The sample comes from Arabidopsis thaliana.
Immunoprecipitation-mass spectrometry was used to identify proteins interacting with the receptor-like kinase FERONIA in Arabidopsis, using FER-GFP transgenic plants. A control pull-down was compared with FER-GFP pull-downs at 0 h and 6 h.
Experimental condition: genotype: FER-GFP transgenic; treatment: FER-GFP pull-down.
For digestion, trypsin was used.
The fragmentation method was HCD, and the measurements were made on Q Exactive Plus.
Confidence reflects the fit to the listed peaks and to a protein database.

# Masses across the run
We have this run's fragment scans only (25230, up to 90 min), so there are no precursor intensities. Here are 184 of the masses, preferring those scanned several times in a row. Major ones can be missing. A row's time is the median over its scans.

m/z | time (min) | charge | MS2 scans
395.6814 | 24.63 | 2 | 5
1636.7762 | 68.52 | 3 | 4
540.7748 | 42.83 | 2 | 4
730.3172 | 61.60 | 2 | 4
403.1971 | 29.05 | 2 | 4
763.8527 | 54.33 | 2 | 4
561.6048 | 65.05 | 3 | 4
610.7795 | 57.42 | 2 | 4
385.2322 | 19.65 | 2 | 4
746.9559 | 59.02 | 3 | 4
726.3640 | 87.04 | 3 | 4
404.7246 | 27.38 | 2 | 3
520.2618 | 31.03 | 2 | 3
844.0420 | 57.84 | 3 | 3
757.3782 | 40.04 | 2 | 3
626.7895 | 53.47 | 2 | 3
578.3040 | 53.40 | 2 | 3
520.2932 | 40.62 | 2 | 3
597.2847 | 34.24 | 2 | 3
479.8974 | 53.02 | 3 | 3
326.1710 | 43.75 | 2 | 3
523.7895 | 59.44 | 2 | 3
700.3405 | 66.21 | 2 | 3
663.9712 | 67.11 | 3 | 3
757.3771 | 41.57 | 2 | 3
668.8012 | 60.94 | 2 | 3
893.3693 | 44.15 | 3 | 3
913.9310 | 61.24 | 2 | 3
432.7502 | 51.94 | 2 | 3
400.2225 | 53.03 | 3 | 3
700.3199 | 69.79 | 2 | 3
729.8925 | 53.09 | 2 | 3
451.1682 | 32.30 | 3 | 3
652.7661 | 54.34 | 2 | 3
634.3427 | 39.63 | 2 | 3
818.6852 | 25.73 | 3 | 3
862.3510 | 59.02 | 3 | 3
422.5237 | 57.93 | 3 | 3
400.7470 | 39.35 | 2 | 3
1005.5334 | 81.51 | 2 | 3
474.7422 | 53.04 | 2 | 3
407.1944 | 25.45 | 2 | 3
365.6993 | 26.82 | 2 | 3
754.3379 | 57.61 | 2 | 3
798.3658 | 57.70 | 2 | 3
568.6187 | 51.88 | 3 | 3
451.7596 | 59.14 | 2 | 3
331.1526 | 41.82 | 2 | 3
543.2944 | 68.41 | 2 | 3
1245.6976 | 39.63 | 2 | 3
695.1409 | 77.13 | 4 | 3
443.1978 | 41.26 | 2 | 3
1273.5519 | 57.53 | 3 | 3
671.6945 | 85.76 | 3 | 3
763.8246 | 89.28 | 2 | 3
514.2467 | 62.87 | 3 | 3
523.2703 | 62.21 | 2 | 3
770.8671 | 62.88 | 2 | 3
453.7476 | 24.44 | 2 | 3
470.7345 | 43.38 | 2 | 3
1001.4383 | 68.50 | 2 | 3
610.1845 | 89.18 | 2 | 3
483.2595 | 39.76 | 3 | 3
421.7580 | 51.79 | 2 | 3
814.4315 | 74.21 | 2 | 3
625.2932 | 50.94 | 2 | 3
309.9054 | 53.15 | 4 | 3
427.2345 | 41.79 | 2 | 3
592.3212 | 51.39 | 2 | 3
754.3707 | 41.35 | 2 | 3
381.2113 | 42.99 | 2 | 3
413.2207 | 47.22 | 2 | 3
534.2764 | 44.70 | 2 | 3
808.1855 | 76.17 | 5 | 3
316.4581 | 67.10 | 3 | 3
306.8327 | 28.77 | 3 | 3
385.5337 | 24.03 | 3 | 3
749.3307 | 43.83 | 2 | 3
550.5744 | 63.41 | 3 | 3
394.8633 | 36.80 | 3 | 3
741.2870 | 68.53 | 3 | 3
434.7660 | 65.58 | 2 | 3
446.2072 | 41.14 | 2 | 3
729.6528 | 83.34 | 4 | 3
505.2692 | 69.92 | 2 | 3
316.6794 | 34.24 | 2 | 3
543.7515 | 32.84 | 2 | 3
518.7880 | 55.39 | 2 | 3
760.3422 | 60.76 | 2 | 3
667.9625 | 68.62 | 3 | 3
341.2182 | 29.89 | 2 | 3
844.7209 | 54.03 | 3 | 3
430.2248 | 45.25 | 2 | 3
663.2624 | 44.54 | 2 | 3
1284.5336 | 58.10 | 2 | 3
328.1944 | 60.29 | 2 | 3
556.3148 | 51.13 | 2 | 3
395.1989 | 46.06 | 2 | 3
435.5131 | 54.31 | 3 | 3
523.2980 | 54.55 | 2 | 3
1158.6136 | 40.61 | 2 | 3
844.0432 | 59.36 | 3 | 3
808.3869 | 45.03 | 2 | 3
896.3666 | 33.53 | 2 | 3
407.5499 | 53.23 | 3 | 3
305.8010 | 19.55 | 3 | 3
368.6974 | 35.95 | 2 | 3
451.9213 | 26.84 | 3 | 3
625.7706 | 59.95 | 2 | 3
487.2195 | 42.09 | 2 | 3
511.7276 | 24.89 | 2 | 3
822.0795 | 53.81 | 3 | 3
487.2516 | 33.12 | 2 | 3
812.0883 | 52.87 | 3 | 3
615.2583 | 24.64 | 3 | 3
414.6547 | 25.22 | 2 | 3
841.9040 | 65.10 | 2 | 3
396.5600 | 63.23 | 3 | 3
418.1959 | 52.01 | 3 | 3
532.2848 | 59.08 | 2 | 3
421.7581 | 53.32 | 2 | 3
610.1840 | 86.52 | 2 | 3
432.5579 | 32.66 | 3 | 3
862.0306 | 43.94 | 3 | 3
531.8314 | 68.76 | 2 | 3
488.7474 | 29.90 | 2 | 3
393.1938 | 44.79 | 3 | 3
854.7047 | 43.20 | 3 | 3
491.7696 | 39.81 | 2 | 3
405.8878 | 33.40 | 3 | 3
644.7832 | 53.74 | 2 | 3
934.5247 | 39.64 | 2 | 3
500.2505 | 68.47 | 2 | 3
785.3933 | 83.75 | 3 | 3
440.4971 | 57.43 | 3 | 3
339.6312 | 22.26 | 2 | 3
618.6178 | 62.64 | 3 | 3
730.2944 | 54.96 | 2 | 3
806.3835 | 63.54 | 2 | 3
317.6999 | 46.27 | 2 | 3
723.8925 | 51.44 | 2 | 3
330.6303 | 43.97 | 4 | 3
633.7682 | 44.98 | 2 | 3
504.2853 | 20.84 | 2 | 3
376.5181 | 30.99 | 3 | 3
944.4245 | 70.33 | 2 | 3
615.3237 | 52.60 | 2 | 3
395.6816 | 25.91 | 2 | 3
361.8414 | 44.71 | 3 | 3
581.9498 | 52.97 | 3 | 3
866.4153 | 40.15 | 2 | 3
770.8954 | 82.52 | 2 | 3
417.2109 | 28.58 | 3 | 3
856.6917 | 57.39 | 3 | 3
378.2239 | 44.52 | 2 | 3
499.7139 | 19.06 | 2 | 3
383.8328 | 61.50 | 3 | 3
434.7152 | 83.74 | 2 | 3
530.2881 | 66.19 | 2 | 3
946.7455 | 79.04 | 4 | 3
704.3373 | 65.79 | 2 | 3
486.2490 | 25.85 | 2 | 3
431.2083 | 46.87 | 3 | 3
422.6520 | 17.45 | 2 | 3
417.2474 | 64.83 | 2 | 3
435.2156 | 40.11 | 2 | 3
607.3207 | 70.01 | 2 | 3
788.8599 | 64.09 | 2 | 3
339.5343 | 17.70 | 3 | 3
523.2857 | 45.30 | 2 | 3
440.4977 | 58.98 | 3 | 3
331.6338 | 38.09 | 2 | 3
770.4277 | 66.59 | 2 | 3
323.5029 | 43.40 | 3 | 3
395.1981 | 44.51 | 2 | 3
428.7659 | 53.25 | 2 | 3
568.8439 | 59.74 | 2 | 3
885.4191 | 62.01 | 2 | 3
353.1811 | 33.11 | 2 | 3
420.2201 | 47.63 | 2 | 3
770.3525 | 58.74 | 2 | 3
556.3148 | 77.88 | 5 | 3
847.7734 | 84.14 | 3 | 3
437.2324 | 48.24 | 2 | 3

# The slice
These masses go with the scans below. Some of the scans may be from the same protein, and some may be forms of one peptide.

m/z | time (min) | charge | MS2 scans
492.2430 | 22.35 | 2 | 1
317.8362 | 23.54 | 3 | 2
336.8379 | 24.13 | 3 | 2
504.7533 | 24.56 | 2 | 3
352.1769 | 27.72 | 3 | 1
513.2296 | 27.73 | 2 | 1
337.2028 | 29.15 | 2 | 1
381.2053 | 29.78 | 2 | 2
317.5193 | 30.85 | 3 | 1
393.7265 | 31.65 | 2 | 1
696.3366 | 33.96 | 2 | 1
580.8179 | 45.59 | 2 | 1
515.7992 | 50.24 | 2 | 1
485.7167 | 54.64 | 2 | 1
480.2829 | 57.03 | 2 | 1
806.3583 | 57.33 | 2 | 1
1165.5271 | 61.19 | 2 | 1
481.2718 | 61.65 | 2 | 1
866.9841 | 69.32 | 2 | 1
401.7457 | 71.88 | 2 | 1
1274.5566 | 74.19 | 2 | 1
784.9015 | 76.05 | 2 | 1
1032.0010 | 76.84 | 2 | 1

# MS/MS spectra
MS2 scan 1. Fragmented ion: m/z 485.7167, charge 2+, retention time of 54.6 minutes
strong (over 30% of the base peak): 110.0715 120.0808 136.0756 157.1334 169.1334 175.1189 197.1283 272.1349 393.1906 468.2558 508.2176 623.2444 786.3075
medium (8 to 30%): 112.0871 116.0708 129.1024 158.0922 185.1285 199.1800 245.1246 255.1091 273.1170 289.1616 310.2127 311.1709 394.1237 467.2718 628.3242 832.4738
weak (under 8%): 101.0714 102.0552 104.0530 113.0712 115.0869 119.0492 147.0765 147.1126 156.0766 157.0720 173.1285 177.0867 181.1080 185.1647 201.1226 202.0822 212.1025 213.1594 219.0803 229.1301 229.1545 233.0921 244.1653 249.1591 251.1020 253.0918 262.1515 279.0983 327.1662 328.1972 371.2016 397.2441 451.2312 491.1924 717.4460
Peak identities: 104.05 M immonium, 112.09 R-NH3 immonium, 136.08 Y immonium, 157.13 a2, 158.09 y1-NH3, 175.12 y1, 185.13 b2, 219.08 internal MS, 245.12 y2-NH3, 251.10 internal YD-CO, 262.15 y2, 279.10 internal YD, 393.19 y3, 394.12 internal YDD, 491.19 y4-NH3, 508.22 y4, 623.24 y5, 786.31 y6
Likeliest peptide: ALYDDMSR
Assignment confidence: confident, 99%
Protein: mRNA, clone: RAFL21-92-L18 (Q681W8)

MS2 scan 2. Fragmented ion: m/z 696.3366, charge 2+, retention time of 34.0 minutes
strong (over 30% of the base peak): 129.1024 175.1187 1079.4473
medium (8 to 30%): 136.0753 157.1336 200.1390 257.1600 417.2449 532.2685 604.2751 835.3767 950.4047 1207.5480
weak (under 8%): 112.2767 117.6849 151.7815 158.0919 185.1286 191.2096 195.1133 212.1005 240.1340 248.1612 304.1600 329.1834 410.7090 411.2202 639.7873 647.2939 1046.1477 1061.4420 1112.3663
Peak identities: 157.13 a2, 158.09 y1-NH3, 175.12 y1, 185.13 b2, 200.14 internal AK, 304.16 y2, 329.18 internal AKE, 417.24 y3, 532.27 y4, 604.28 y10^2+, 639.79 y11^2+, 647.29 y5, 835.38 y7, 950.40 y8, 1061.44 y9-H2O, 1079.45 y9, 1207.55 y10
Likeliest peptide: IAKEDSTDDIER
Assignment confidence: confident, 99%
Protein: Ferredoxin-dependent glutamate synthase 1, chloroplastic/mitochondrial (GLU1, Q9ZNZ7)

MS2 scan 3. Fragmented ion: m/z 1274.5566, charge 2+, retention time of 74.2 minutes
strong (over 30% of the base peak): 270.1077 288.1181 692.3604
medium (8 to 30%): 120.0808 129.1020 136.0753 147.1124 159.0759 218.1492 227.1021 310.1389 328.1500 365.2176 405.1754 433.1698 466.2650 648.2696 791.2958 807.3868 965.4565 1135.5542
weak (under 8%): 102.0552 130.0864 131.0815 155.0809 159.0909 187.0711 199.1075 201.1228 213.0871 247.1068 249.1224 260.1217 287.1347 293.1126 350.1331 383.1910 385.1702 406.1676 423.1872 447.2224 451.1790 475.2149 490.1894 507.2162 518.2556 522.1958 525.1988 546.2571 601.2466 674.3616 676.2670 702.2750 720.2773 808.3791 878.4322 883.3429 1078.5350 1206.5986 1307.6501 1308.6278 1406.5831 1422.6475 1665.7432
Peak identities: 102.06 E immonium, 120.08 F immonium, 129.10 y1-H2O, 130.09 y1-NH3, 131.08 a2, 136.08 Y immonium, 147.11 y1, 155.08 internal PG, 159.08 b2, 159.09 W immonium, 187.07 internal GE, 199.11 internal PE-CO, 201.12 y2-NH3, 213.09 internal DP, 218.15 y2, 227.10 internal PE, 249.12 internal TF, 260.12 a3, 270.11 b3-H2O, 288.12 b3, 293.11 internal EY, 310.14 internal PET-H2O, 328.15 internal PET, 350.13 internal GEY, 365.22 y3, 423.19 a4, 433.17 b4-H2O, 451.18 b4, 466.27 y4, 475.21 internal PETF, 490.19 internal PGDYG, 522.20 internal DYGW, 546.26 internal PETFA, 676.27 internal PGDYGW, 692.36 y6, 702.28 b7-H2O, 720.28 b7, 807.39 y7, 878.43 y8, 883.34 b8, 965.46 y9, 1078.54 y10, 1135.55 y11, 1206.60 y12, 1307.65 y13
Likeliest peptide: TGEYPGDYGWDTAGLSADPETFAK
Assignment confidence: confident, 99%
Protein: Chlorophyll a-b binding protein 2.4, chloroplastic (LHCB2.4, Q9XF87) (or a close relative)

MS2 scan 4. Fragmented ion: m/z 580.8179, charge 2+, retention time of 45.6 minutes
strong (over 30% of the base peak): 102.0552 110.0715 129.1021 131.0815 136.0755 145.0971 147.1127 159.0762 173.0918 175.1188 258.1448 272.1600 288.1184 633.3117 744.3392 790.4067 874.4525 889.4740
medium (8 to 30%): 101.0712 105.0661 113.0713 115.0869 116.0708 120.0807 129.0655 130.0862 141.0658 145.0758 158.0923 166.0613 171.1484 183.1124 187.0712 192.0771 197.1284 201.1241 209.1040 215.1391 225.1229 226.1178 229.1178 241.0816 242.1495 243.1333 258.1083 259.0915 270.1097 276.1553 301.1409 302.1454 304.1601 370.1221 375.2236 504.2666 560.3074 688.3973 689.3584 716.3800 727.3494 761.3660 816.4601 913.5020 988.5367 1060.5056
Peak identities: 101.07 Q immonium, 102.06 E immonium, 145.10 a2, 158.09 y1-NH3, 173.09 b2, 175.12 y1, 258.14 internal VTG, 272.16 b3, 560.31 y5, 689.36 y6, 790.41 y7, 889.47 y8, 988.54 y9
Likeliest peptide: TAVVTEQVTGR
Assignment confidence: confident, 99%
Protein: Aldose 1-epimerase (T23J7.130, Q9STT3)
Apparently also in the isolation window: TGELQEEVEK/2 at m/z 581.29, with 147.11 y1, 159.08 b2, 276.16 y2, 288.12 b3, 375.22 y3, 504.27 y4, 633.31 y5, 761.37 y6, 874.45 y7

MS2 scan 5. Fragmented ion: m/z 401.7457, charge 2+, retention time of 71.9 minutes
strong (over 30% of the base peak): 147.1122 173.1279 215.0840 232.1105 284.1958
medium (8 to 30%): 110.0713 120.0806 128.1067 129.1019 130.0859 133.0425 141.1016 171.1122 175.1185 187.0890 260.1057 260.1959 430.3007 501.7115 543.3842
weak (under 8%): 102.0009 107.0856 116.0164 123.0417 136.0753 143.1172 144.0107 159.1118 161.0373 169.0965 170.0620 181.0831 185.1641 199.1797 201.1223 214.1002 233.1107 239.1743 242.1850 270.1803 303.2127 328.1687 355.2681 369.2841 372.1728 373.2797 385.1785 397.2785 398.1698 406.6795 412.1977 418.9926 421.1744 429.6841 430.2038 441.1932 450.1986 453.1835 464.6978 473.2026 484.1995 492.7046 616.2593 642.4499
Peak identities: 129.10 y1-H2O, 130.09 y1-NH3, 133.04 a1, 143.12 internal LG-CO, 147.11 y1, 171.11 internal LG, 232.11 a2, 242.19 y2-H2O, 260.11 b2, 260.20 y2, 270.18 internal VLG, 284.20 internal LGL, 355.27 y3-H2O, 373.28 y3, 397.28 internal LGLL, 412.20 b4-H2O, 430.30 y4, 543.38 y5, 642.45 y6
Likeliest peptide: C[Carbamidomethyl]VLGLLK
Assignment confidence: confident, 99%
Protein: NADH dehydrogenase [ubiquinone] 1 alpha subcomplex subunit 8-A (At3g06310, Q9SQT4) (or a close relative)

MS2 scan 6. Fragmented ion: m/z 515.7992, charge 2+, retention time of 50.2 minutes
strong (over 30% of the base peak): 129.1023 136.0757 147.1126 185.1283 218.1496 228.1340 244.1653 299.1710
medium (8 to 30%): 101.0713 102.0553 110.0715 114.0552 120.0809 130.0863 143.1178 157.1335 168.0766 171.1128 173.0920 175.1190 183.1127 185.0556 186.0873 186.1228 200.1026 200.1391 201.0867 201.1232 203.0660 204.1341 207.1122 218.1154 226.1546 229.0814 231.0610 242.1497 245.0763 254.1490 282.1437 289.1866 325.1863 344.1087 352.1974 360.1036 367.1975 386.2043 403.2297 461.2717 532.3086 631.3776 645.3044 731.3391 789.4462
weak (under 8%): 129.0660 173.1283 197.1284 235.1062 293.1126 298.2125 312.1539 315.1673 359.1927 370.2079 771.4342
Peak identities: 101.07 a2, 129.07 b2, 129.10 y1-H2O, 130.09 y1-NH3, 147.11 y1, 200.14 y2-H2O, 201.12 y2-NH3, 218.15 y2, 228.13 internal GIG, 242.15 b3, 299.17 b4, 315.17 internal VASG, 359.19 internal TVAS, 461.27 y5, 532.31 y6, 631.38 y7, 771.43 y9-H2O, 789.45 y9
Likeliest peptide: AGIGTVASGVAK
Assignment confidence: confident, 99%
Protein: Ferredoxin-dependent glutamate synthase 1, chloroplastic/mitochondrial (GLU1, Q9ZNZ7)

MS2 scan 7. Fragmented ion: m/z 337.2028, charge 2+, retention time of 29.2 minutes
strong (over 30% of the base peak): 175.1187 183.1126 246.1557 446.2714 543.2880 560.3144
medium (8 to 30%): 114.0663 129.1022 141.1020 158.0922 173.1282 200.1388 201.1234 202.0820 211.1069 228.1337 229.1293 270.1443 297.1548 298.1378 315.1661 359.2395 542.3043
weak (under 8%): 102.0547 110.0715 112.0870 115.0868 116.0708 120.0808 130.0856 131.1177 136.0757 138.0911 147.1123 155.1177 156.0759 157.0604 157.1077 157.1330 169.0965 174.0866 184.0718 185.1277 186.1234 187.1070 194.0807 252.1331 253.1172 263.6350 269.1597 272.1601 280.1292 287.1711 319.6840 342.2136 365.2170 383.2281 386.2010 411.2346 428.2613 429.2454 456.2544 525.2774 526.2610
Peak identities: 112.09 R-NH3 immonium, 157.11 y1-H2O, 157.13 internal LA-CO, 158.09 y1-NH3, 169.10 internal VS-H2O, 173.13 internal SL-CO, 175.12 y1, 183.11 internal SL-H2O, 185.13 internal LA, 187.11 internal VS, 200.14 a3, 201.12 internal SL, 228.13 b3, 229.13 y2-NH3, 246.16 y2, 272.16 internal SLA, 287.17 a4, 297.15 b4-H2O, 315.17 b4, 342.21 y3-NH3, 359.24 y3, 428.26 y4-H2O, 429.25 y4-NH3, 446.27 y4
Likeliest peptide: AGVSLAR
Assignment confidence: possible, 60%

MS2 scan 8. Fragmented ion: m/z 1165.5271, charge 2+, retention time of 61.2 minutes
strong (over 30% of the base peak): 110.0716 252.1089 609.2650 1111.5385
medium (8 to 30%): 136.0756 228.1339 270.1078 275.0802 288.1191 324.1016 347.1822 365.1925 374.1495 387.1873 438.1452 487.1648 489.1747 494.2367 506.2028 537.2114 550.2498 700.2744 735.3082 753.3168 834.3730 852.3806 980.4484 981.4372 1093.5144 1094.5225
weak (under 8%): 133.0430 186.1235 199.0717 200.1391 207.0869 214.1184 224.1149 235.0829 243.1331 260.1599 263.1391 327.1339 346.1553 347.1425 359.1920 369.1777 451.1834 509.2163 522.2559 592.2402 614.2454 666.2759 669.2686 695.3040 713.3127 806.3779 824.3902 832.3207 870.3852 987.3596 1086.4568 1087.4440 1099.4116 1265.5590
Peak identities: -
Likeliest peptide: no peptide assigned

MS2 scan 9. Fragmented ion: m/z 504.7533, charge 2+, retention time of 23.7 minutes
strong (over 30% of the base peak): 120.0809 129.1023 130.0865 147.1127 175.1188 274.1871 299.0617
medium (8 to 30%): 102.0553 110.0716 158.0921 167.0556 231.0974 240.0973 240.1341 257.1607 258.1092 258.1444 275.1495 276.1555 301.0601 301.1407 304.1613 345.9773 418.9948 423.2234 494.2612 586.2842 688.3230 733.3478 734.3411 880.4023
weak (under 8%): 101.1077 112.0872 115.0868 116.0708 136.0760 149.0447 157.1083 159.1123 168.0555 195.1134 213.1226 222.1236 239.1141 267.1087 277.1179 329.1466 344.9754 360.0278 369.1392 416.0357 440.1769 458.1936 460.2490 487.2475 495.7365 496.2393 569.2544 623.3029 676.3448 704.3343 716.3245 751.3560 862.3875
Peak identities: 101.11 a1, 102.06 E immonium, 120.08 F immonium, 129.10 y1-H2O, 130.09 y1-NH3, 147.11 y1, 240.13 b2-H2O, 258.14 b2, 276.16 y2, 329.15 internal QEA, 423.22 y3, 494.26 y4, 496.24 prec-NH3^2+, 569.25 b5-NH3, 586.28 b5, 623.30 y5, 716.32 b6-NH3, 733.35 b6, 734.34 y6-NH3, 751.36 y6, 862.39 b7, 880.40 y7
Likeliest peptide: KEQEAFEK
Assignment confidence: confident, 99%
Protein: NADH dehydrogenase [ubiquinone] 1 alpha subcomplex subunit 8-A (At3g06310, Q9SQT4) (or a close relative)

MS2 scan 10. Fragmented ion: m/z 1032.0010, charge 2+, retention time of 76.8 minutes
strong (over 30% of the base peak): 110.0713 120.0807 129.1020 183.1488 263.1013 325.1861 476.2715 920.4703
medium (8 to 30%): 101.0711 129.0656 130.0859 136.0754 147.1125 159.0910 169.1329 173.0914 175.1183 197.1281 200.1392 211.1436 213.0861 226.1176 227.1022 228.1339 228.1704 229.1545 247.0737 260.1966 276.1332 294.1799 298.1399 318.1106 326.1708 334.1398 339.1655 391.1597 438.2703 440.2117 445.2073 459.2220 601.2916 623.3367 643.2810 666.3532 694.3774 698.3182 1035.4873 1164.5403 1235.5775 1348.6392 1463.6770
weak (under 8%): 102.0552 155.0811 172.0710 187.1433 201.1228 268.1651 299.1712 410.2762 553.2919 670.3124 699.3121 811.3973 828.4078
Peak identities: 101.07 a2, 102.06 E immonium, 120.08 F immonium, 129.07 b2, 129.10 y1-H2O, 130.09 y1-NH3, 147.11 y1, 183.15 internal PL-CO, 200.14 internal LN-CO, 211.14 internal PL, 213.09 internal DP, 227.10 internal PE, 228.13 internal LN, 260.20 y2, 263.10 internal FD, 276.13 b3, 298.14 internal PEA, 299.17 internal NLA, 325.19 internal PLN, 326.17 internal DPL, 334.14 internal AFD, 391.16 b4, 438.27 internal PLNL, 440.21 internal DPLN, 445.21 internal PEAF, 476.27 y4, 601.29 b6, 623.34 y5, 694.38 y6, 698.32 b7-NH3, 811.40 b8-NH3, 828.41 y15-NH3^2+, 920.47 y8, 1035.49 y9, 1164.54 y10, 1235.58 y11
Likeliest peptide: GAFDPLNLAEDPEAFSELK
Assignment confidence: confident, 99%
Protein: Chlorophyll a-b binding protein 2.4, chloroplastic (LHCB2.4, Q9XF87) (or a close relative)

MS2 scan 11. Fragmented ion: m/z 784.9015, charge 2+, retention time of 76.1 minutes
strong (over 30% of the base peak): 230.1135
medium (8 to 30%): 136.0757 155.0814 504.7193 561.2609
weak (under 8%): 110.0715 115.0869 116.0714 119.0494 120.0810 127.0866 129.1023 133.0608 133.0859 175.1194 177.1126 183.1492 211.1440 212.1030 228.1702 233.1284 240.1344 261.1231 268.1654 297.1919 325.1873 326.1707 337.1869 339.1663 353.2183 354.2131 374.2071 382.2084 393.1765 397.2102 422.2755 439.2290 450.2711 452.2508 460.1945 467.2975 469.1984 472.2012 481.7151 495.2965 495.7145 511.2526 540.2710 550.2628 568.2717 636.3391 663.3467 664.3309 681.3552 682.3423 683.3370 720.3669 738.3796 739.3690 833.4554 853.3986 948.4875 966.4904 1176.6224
Peak identities: 127.09 internal GP-CO, 133.06 y2, 136.08 Y immonium, 155.08 internal GP, 183.15 internal PL-CO, 211.14 internal PL, 212.10 y3-H2O, 230.11 y3, 233.13 internal YP-CO, 261.12 internal YP, 268.17 internal GPL, 325.19 internal GGPL, 326.17 internal LDP, 354.21 a5, 374.21 internal PLY, 382.21 b5, 393.18 y4, 397.21 internal PLGE, 467.30 a6, 495.30 b6, 663.35 b8-H2O, 681.36 b8, 720.37 b9-H2O, 738.38 b9, 833.46 b10-H2O, 948.49 b11-H2O, 966.49 b11, 1176.62 b13
Likeliest peptide: IGGGPLGEGLDPLYPGG
Assignment confidence: confident, 99%
Protein: Chlorophyll a-b binding protein 2.4, chloroplastic (LHCB2.4, Q9XF87) (or a close relative)

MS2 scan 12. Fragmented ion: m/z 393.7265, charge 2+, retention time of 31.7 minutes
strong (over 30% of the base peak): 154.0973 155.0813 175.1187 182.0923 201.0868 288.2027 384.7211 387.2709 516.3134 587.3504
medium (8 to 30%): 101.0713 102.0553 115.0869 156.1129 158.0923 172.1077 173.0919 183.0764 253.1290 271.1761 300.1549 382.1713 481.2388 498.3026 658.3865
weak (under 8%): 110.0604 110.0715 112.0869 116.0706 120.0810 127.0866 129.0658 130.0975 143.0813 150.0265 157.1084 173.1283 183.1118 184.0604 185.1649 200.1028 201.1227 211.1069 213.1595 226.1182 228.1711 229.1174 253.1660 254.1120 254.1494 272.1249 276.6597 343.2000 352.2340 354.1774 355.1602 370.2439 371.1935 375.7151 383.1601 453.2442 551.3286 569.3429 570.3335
Peak identities: 101.07 a1, 102.06 E immonium, 112.09 R-NH3 immonium, 115.09 internal AA-CO, 143.08 internal AA, 157.11 y1-H2O, 158.09 y1-NH3, 172.11 a2, 173.09 internal AE-CO, 175.12 y1, 182.09 b2-H2O, 183.08 b2-NH3, 185.16 internal VL-CO, 200.10 b2, 201.09 internal AE, 201.12 internal EV-CO, 211.11 internal EV-H2O, 213.16 internal VL, 229.12 internal EV, 253.13 b3-H2O, 254.11 b3-NH3, 271.18 y2-NH3, 272.12 internal AAE, 288.20 y2, 300.15 internal AEV, 370.24 y3-NH3, 371.19 internal AAEV, 382.17 b4-H2O, 383.16 b4-NH3, 384.72 prec-H2O^2+, 387.27 y3, 481.24 b5-H2O, 498.30 y4-H2O, 516.31 y4, 569.34 y5-H2O, 587.35 y5, 658.39 y6
Likeliest peptide: QAAEVLR
Assignment confidence: confident, 99%
Protein: Transketolase-1, chloroplastic (TKL-1, Q8RWV0)

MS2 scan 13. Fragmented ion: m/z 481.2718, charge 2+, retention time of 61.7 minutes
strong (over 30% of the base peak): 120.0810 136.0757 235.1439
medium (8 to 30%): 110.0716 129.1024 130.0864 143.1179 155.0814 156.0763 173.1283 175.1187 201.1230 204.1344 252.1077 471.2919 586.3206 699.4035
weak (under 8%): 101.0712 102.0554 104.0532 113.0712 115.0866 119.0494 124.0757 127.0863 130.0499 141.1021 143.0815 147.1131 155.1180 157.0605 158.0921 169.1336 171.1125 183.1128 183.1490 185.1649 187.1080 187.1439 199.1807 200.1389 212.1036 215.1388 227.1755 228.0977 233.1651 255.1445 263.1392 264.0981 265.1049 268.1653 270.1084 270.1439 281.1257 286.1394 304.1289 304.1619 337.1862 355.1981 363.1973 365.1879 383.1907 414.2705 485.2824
Peak identities: 127.09 internal GP-CO, 129.10 y1-H2O, 130.09 y1-NH3, 136.08 Y immonium, 143.12 internal IG-CO, 147.11 y1, 155.08 internal GP, 171.11 internal IG, 187.11 y2-NH3, 204.13 y2, 235.14 a2, 263.14 b2, 268.17 internal GPI, 270.11 internal DGP, 286.14 internal IDG, 383.19 internal IDGP, 414.27 y4, 471.29 y5, 586.32 y6, 699.40 y7
Likeliest peptide: YVIDGPIGK
Assignment confidence: confident, 99%
Protein: Aldose 1-epimerase (T23J7.130, Q9STT3)

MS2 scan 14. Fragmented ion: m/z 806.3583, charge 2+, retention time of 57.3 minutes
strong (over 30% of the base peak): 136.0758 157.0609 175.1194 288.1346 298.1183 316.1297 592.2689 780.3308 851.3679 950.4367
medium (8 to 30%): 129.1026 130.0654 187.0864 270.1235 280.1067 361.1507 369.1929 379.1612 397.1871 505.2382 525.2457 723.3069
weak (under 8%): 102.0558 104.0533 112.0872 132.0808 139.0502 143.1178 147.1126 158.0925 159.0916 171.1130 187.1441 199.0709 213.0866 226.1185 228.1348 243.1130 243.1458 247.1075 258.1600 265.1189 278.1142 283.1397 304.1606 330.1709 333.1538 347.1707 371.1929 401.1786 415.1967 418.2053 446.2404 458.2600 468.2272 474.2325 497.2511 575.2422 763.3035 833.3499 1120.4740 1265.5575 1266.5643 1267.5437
Peak identities: 136.08 Y immonium, 278.11 b3, 330.17 y3, 361.15 b4-H2O, 379.16 b4, 458.26 y4, 474.23 b5-H2O, 1120.47 y11
Likeliest peptide: GGYTISDDSSGNKPDV
Assignment confidence: likely, 75%
Protein: Transketolase-1, chloroplastic (TKL-1, Q8RWV0), if the peptide is right

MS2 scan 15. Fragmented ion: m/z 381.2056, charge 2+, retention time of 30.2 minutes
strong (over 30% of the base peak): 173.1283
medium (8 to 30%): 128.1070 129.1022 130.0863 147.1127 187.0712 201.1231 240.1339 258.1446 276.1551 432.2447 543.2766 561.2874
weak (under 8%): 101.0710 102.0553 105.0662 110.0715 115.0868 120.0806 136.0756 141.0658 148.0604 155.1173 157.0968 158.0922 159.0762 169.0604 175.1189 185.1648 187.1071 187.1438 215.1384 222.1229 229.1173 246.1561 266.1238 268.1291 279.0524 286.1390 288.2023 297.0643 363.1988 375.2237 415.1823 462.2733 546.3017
Peak identities: 102.06 E immonium, 129.10 y1-H2O, 130.09 y1-NH3, 147.11 y1, 157.10 internal GV, 159.08 internal EG-CO, 169.06 internal EG-H2O, 173.13 a2, 187.07 internal EG, 201.12 b2, 229.12 internal VE, 258.14 y2-H2O, 268.13 internal EGV-H2O, 276.16 y2, 286.14 internal EGV, 375.22 y3, 415.18 internal EGVE, 432.24 y4, 543.28 y5-H2O, 561.29 y5
Likeliest peptide: SIEGVEK
Assignment confidence: confident, 99%
Protein: Transketolase-1, chloroplastic (TKL-1, Q8RWV0) (or a close relative)

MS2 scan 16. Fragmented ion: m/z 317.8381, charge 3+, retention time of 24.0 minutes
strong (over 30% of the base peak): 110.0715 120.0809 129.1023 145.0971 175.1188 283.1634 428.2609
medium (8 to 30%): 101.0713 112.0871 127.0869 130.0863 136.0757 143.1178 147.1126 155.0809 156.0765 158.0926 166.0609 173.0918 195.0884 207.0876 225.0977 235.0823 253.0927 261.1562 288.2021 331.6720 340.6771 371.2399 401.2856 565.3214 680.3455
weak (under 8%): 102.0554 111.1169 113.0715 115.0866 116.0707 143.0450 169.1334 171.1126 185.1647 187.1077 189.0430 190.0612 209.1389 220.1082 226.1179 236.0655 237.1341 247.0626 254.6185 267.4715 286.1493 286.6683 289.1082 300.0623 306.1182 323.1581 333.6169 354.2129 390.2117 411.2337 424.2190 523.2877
Peak identities: 110.07 H immonium, 112.09 R-NH3 immonium, 143.12 internal AV-CO, 145.10 a2, 155.08 b2-H2O, 158.09 y1-NH3, 171.11 internal AV, 173.09 b2, 175.12 y1, 195.09 internal HG, 225.10 internal DH-CO, 253.09 internal DH, 283.16 y5^2+, 331.67 y6-H2O^2+, 340.68 y6^2+, 354.21 y3-NH3, 371.24 y3, 390.21 y7^2+, 411.23 y4-NH3, 428.26 y4, 565.32 y5, 680.35 y6
Likeliest peptide: TAVDHGPVR
Assignment confidence: confident, 99%
Protein: Mitochondrial ATP-independent inner membrane protease subunit 2 (IMP1B, Q84VZ6)

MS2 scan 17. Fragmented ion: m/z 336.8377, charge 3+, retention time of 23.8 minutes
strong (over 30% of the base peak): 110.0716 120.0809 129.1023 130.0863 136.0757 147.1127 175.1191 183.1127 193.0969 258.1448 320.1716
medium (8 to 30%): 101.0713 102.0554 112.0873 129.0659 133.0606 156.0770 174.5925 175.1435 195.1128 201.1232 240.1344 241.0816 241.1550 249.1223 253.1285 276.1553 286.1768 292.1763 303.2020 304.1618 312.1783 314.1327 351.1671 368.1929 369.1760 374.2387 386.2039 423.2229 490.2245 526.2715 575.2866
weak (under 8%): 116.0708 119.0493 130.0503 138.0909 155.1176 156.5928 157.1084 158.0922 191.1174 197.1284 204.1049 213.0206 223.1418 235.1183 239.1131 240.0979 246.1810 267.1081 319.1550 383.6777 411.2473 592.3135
Same neutral mass as scan 9, in a different charge state and at about the same time. Recurring here: scan 9's b2, y1, y2 and y3.
Peak identities: 101.07 Q immonium, 102.06 E immonium, 120.08 F immonium, 129.10 y1-H2O, 130.09 y1-NH3, 147.11 y1, 240.13 b2-H2O, 249.12 b4-H2O^2+, 258.14 b2, 276.16 y2, 368.19 b3-H2O, 369.18 b3-NH3, 386.20 b3, 423.22 y3
Likeliest peptide: KEQEAFEK
Assignment confidence: probable, 95%
Protein: NADH dehydrogenase [ubiquinone] 1 alpha subcomplex subunit 8-A (At3g06310, Q9SQT4) (or a close relative)

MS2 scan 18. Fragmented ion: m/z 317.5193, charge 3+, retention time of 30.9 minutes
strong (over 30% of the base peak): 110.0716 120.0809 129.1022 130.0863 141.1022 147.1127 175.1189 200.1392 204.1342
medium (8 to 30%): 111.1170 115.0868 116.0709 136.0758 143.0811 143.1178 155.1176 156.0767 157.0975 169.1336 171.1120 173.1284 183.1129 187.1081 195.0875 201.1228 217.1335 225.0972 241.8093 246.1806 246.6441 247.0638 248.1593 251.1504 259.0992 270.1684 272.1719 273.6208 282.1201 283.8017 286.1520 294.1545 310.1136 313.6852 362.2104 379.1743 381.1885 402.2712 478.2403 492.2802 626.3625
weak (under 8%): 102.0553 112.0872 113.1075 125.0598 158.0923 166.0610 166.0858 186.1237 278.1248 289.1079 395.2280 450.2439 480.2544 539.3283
Peak identities: 110.07 H immonium, 129.10 y1-H2O, 130.09 y1-NH3, 147.11 y1, 173.13 y3^2+, 200.14 a2, 241.81 y7^3+, 246.18 y2, 270.17 y5^2+, 282.12 internal SHG, 294.15 internal HGV, 313.69 y6^2+, 362.21 y7^2+, 379.17 internal PSHG, 381.19 internal SHGV, 402.27 y4, 478.24 internal PSHGV, 539.33 y5, 626.36 y6
Likeliest peptide: NIPSHGVVK
Assignment confidence: confident, 99%
Protein: Ferredoxin-dependent glutamate synthase 1, chloroplastic/mitochondrial (GLU1, Q9ZNZ7)

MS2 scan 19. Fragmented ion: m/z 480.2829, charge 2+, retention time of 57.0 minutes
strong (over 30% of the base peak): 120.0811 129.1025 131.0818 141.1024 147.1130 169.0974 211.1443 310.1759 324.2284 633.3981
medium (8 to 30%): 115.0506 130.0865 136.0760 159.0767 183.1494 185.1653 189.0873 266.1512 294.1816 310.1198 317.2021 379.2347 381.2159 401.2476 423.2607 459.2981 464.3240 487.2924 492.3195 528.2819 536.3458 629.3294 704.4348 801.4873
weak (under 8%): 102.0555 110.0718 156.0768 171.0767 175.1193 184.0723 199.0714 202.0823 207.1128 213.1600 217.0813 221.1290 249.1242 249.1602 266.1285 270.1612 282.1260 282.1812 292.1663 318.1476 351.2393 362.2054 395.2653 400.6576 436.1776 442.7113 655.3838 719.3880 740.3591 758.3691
Peak identities: 129.10 y1-H2O, 130.09 y1-NH3, 131.08 a2, 136.08 Y immonium, 147.11 y1, 159.08 b2, 266.15 internal PAP, 282.18 internal APL, 292.17 y2-H2O, 310.18 y2, 317.20 y5^2+, 324.23 internal PLL, 379.23 internal PAPL, 395.27 internal APLL, 401.25 y7^2+, 423.26 y3, 487.29 internal PLLY, 492.32 internal PAPLL, 536.35 y4, 633.40 y5, 655.38 internal PAPLLY, 704.43 y6, 801.49 y7
Likeliest peptide: SAPAPLLYK
Assignment confidence: confident, 99%
Protein: Transketolase-1, chloroplastic (TKL-1, Q8RWV0)

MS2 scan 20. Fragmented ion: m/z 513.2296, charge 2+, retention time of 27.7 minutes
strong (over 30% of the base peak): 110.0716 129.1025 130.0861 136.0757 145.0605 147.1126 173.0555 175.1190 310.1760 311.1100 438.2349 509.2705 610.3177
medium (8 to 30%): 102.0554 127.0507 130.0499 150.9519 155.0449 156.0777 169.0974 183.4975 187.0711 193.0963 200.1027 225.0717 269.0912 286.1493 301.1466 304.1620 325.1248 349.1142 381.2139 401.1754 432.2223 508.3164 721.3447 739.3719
Peak identities: 102.06 E immonium, 129.10 y1-H2O, 130.09 y1-NH3, 136.08 Y immonium, 145.06 a2, 147.11 y1, 155.04 b2-H2O, 173.06 b2, 200.10 internal AGA, 269.09 b3-H2O, 310.18 y2, 381.21 y3, 438.23 y4, 509.27 y5, 610.32 y6, 721.34 y7-H2O
Likeliest peptide: DGNETAGAYK
Assignment confidence: confident, 99%
Protein: Transketolase-1, chloroplastic (TKL-1, Q8RWV0) (or a close relative)

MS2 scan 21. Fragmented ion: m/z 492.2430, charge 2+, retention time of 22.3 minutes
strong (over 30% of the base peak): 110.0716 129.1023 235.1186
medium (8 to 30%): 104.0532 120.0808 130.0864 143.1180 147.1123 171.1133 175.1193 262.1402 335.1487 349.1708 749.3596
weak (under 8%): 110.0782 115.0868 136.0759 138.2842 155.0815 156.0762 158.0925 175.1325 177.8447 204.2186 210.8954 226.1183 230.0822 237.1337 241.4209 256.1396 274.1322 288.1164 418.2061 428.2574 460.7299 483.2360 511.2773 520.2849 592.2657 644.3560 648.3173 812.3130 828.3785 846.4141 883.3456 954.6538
Peak identities: 110.07 H immonium, 129.10 y1-H2O, 130.09 y1-NH3, 143.12 internal GI-CO, 147.11 y1, 171.11 internal GI, 235.12 b2, 262.14 y2, 288.12 internal TEG, 349.17 y3, 483.24 prec-H2O^2+, 648.32 y6, 749.36 y7, 846.41 y8
Likeliest peptide: HPTEGISDK
Assignment confidence: confident, 99%
Protein: mRNA guanylyltransferase (At3g09100, F4IYM6)

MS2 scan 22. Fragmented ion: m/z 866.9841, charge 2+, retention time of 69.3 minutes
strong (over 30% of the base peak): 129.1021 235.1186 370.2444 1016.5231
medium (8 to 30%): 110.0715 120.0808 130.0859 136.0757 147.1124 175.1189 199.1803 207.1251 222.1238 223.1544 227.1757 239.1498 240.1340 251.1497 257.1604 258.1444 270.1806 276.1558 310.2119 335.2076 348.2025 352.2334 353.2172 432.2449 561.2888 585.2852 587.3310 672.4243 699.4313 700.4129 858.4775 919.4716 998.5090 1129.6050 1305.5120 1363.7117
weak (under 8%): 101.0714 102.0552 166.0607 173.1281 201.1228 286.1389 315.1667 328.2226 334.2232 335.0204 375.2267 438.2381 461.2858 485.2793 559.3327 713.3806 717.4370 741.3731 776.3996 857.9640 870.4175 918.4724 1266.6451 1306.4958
Compared with scan 15, the neutral mass is about 971.56 Da heavier. The peaks in common include that scan's y1, y2, y3, y4 and y5.
Peak identities: 101.07 a1, 102.06 E immonium, 110.07 H immonium, 129.10 y1-H2O, 130.09 y1-NH3, 147.11 y1, 173.13 internal SI-CO, 201.12 internal SI, 207.13 internal PH-CO, 223.15 internal HL-CO, 235.12 internal PH, 239.15 b2-H2O, 240.13 b2-NH3, 251.15 internal HL, 257.16 b2, 258.14 y2-H2O, 276.16 y2, 286.14 internal EGV, 348.20 internal LPH, 352.23 b3-H2O, 353.22 b3-NH3, 370.24 b3, 375.23 y3, 432.24 y4, 461.29 internal LPHL, 561.29 y5, 585.29 internal PGTSIE, 587.33 b5-NH3, 699.43 b6-H2O, 700.41 b6-NH3, 717.44 b6, 857.96 prec-H2O^2+, 858.48 prec-NH3^2+, 919.47 y9, 998.51 y10-H2O, 1016.52 y10, 1129.61 y11, 1266.65 y12, 1363.71 y13
Likeliest peptide: QKLPHLPGTSIEGVEK
Assignment confidence: confident, 99%
Protein: Transketolase-1, chloroplastic (TKL-1, Q8RWV0)

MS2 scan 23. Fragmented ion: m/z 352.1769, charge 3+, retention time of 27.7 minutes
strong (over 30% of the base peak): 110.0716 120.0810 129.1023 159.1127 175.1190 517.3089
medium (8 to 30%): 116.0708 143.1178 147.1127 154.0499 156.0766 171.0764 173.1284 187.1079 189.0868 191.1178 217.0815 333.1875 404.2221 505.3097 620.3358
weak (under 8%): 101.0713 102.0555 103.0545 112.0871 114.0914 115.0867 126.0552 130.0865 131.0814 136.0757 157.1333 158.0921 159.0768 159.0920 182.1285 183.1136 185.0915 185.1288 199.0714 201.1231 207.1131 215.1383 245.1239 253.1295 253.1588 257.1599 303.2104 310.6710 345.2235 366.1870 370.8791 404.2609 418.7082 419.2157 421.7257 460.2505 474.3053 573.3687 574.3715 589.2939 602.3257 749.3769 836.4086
Peak identities: 102.06 E immonium, 112.09 R-NH3 immonium, 120.08 F immonium, 158.09 y1-NH3, 175.12 y1, 191.12 a2, 253.16 y4^2+, 303.21 y2, 310.67 y5^2+, 366.19 y6-H2O^2+, 404.26 y3, 418.71 y7^2+, 505.31 y4, 602.33 y5-H2O, 620.34 y5, 749.38 y6, 836.41 y7
Likeliest peptide: AFSEDTTKR
Assignment confidence: confident, 99%
Protein: Ferredoxin-dependent glutamate synthase 1, chloroplastic/mitochondrial (GLU1, Q9ZNZ7)

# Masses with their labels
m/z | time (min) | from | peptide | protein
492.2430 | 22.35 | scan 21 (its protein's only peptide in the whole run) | HPTEGISDK | mRNA guanylyltransferase (F4IYM6) (rests on one peptide)
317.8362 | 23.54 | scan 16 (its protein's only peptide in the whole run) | TAVDHGPVR | IMP1B (rests on one peptide)
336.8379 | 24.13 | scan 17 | KEQEAFEK | At3g06310 (or a close relative)
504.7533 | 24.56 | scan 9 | KEQEAFEK | At3g06310 (or a close relative)
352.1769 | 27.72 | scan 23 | AFSEDTTKR | GLU1
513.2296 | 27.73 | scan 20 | DGNETAGAYK | TKL-1 (or a close relative)
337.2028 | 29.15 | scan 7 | AGVSLAR (uncertain) | -
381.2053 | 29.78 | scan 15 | SIEGVEK | TKL-1 (or a close relative)
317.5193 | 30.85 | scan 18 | NIPSHGVVK | GLU1
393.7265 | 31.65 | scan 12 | QAAEVLR | TKL-1
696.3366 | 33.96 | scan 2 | IAKEDSTDDIER | GLU1
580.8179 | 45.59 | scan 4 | TAVVTEQVTGR | T23J7.130
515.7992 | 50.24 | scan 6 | AGIGTVASGVAK | GLU1
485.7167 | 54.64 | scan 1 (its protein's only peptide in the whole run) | ALYDDMSR | mRNA, clone: RAFL21-92-L18 (Q681W8) (rests on one peptide)
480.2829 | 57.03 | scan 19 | SAPAPLLYK | TKL-1
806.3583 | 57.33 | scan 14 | GGYTISDDSSGNKPDV (uncertain) | TKL-1, if the peptide is right
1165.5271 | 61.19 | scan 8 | unknown | -
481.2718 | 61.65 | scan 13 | YVIDGPIGK | T23J7.130
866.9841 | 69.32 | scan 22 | QKLPHLPGTSIEGVEK | TKL-1
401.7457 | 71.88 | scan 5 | C[Carbamidomethyl]VLGLLK | At3g06310 (or a close relative)
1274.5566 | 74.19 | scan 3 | TGEYPGDYGWDTAGLSADPETFAK | LHCB2.4 (or a close relative)
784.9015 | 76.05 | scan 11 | IGGGPLGEGLDPLYPGG | LHCB2.4 (or a close relative)
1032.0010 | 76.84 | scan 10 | GAFDPLNLAEDPEAFSELK | LHCB2.4 (or a close relative)

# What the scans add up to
- Scans 2, 6, 18 and 23: 4 peptides of Ferredoxin-dependent glutamate synthase 1, chloroplastic/mitochondrial (GLU1, Q9ZNZ7). These scans cover residues 116-124, 240-251, 882-890 and 1139-1150 of its 1622 residues.
- Scans 3, 10 and 11: 3 peptides of Chlorophyll a-b binding protein 2.4, chloroplastic (LHCB2.4, Q9XF87). These scans cover residues 71-94 and 177-211 of its 266 residues. Each could also come from a close relative.
- Scans 4 and 13: 2 peptides of Aldose 1-epimerase (T23J7.130, Q9STT3). These scans cover residues 261-269 and 274-284 of its 358 residues.
- Scans 5, 9 and 17: 2 peptides of NADH dehydrogenase [ubiquinone] 1 alpha subcomplex subunit 8-A (At3g06310, Q9SQT4). These scans cover residues 61-67 and 96-103 of its 108 residues. Each could also come from a close relative.
- Scans 12, 15, 19, 20 and 22: 5 peptides of Transketolase-1, chloroplastic (TKL-1, Q8RWV0). These scans cover residues 573-582, 599-614, 644-650 and 716-724 of its 741 residues. 2 of the peptides could also come from a close relative. Scan 14 may belong here too.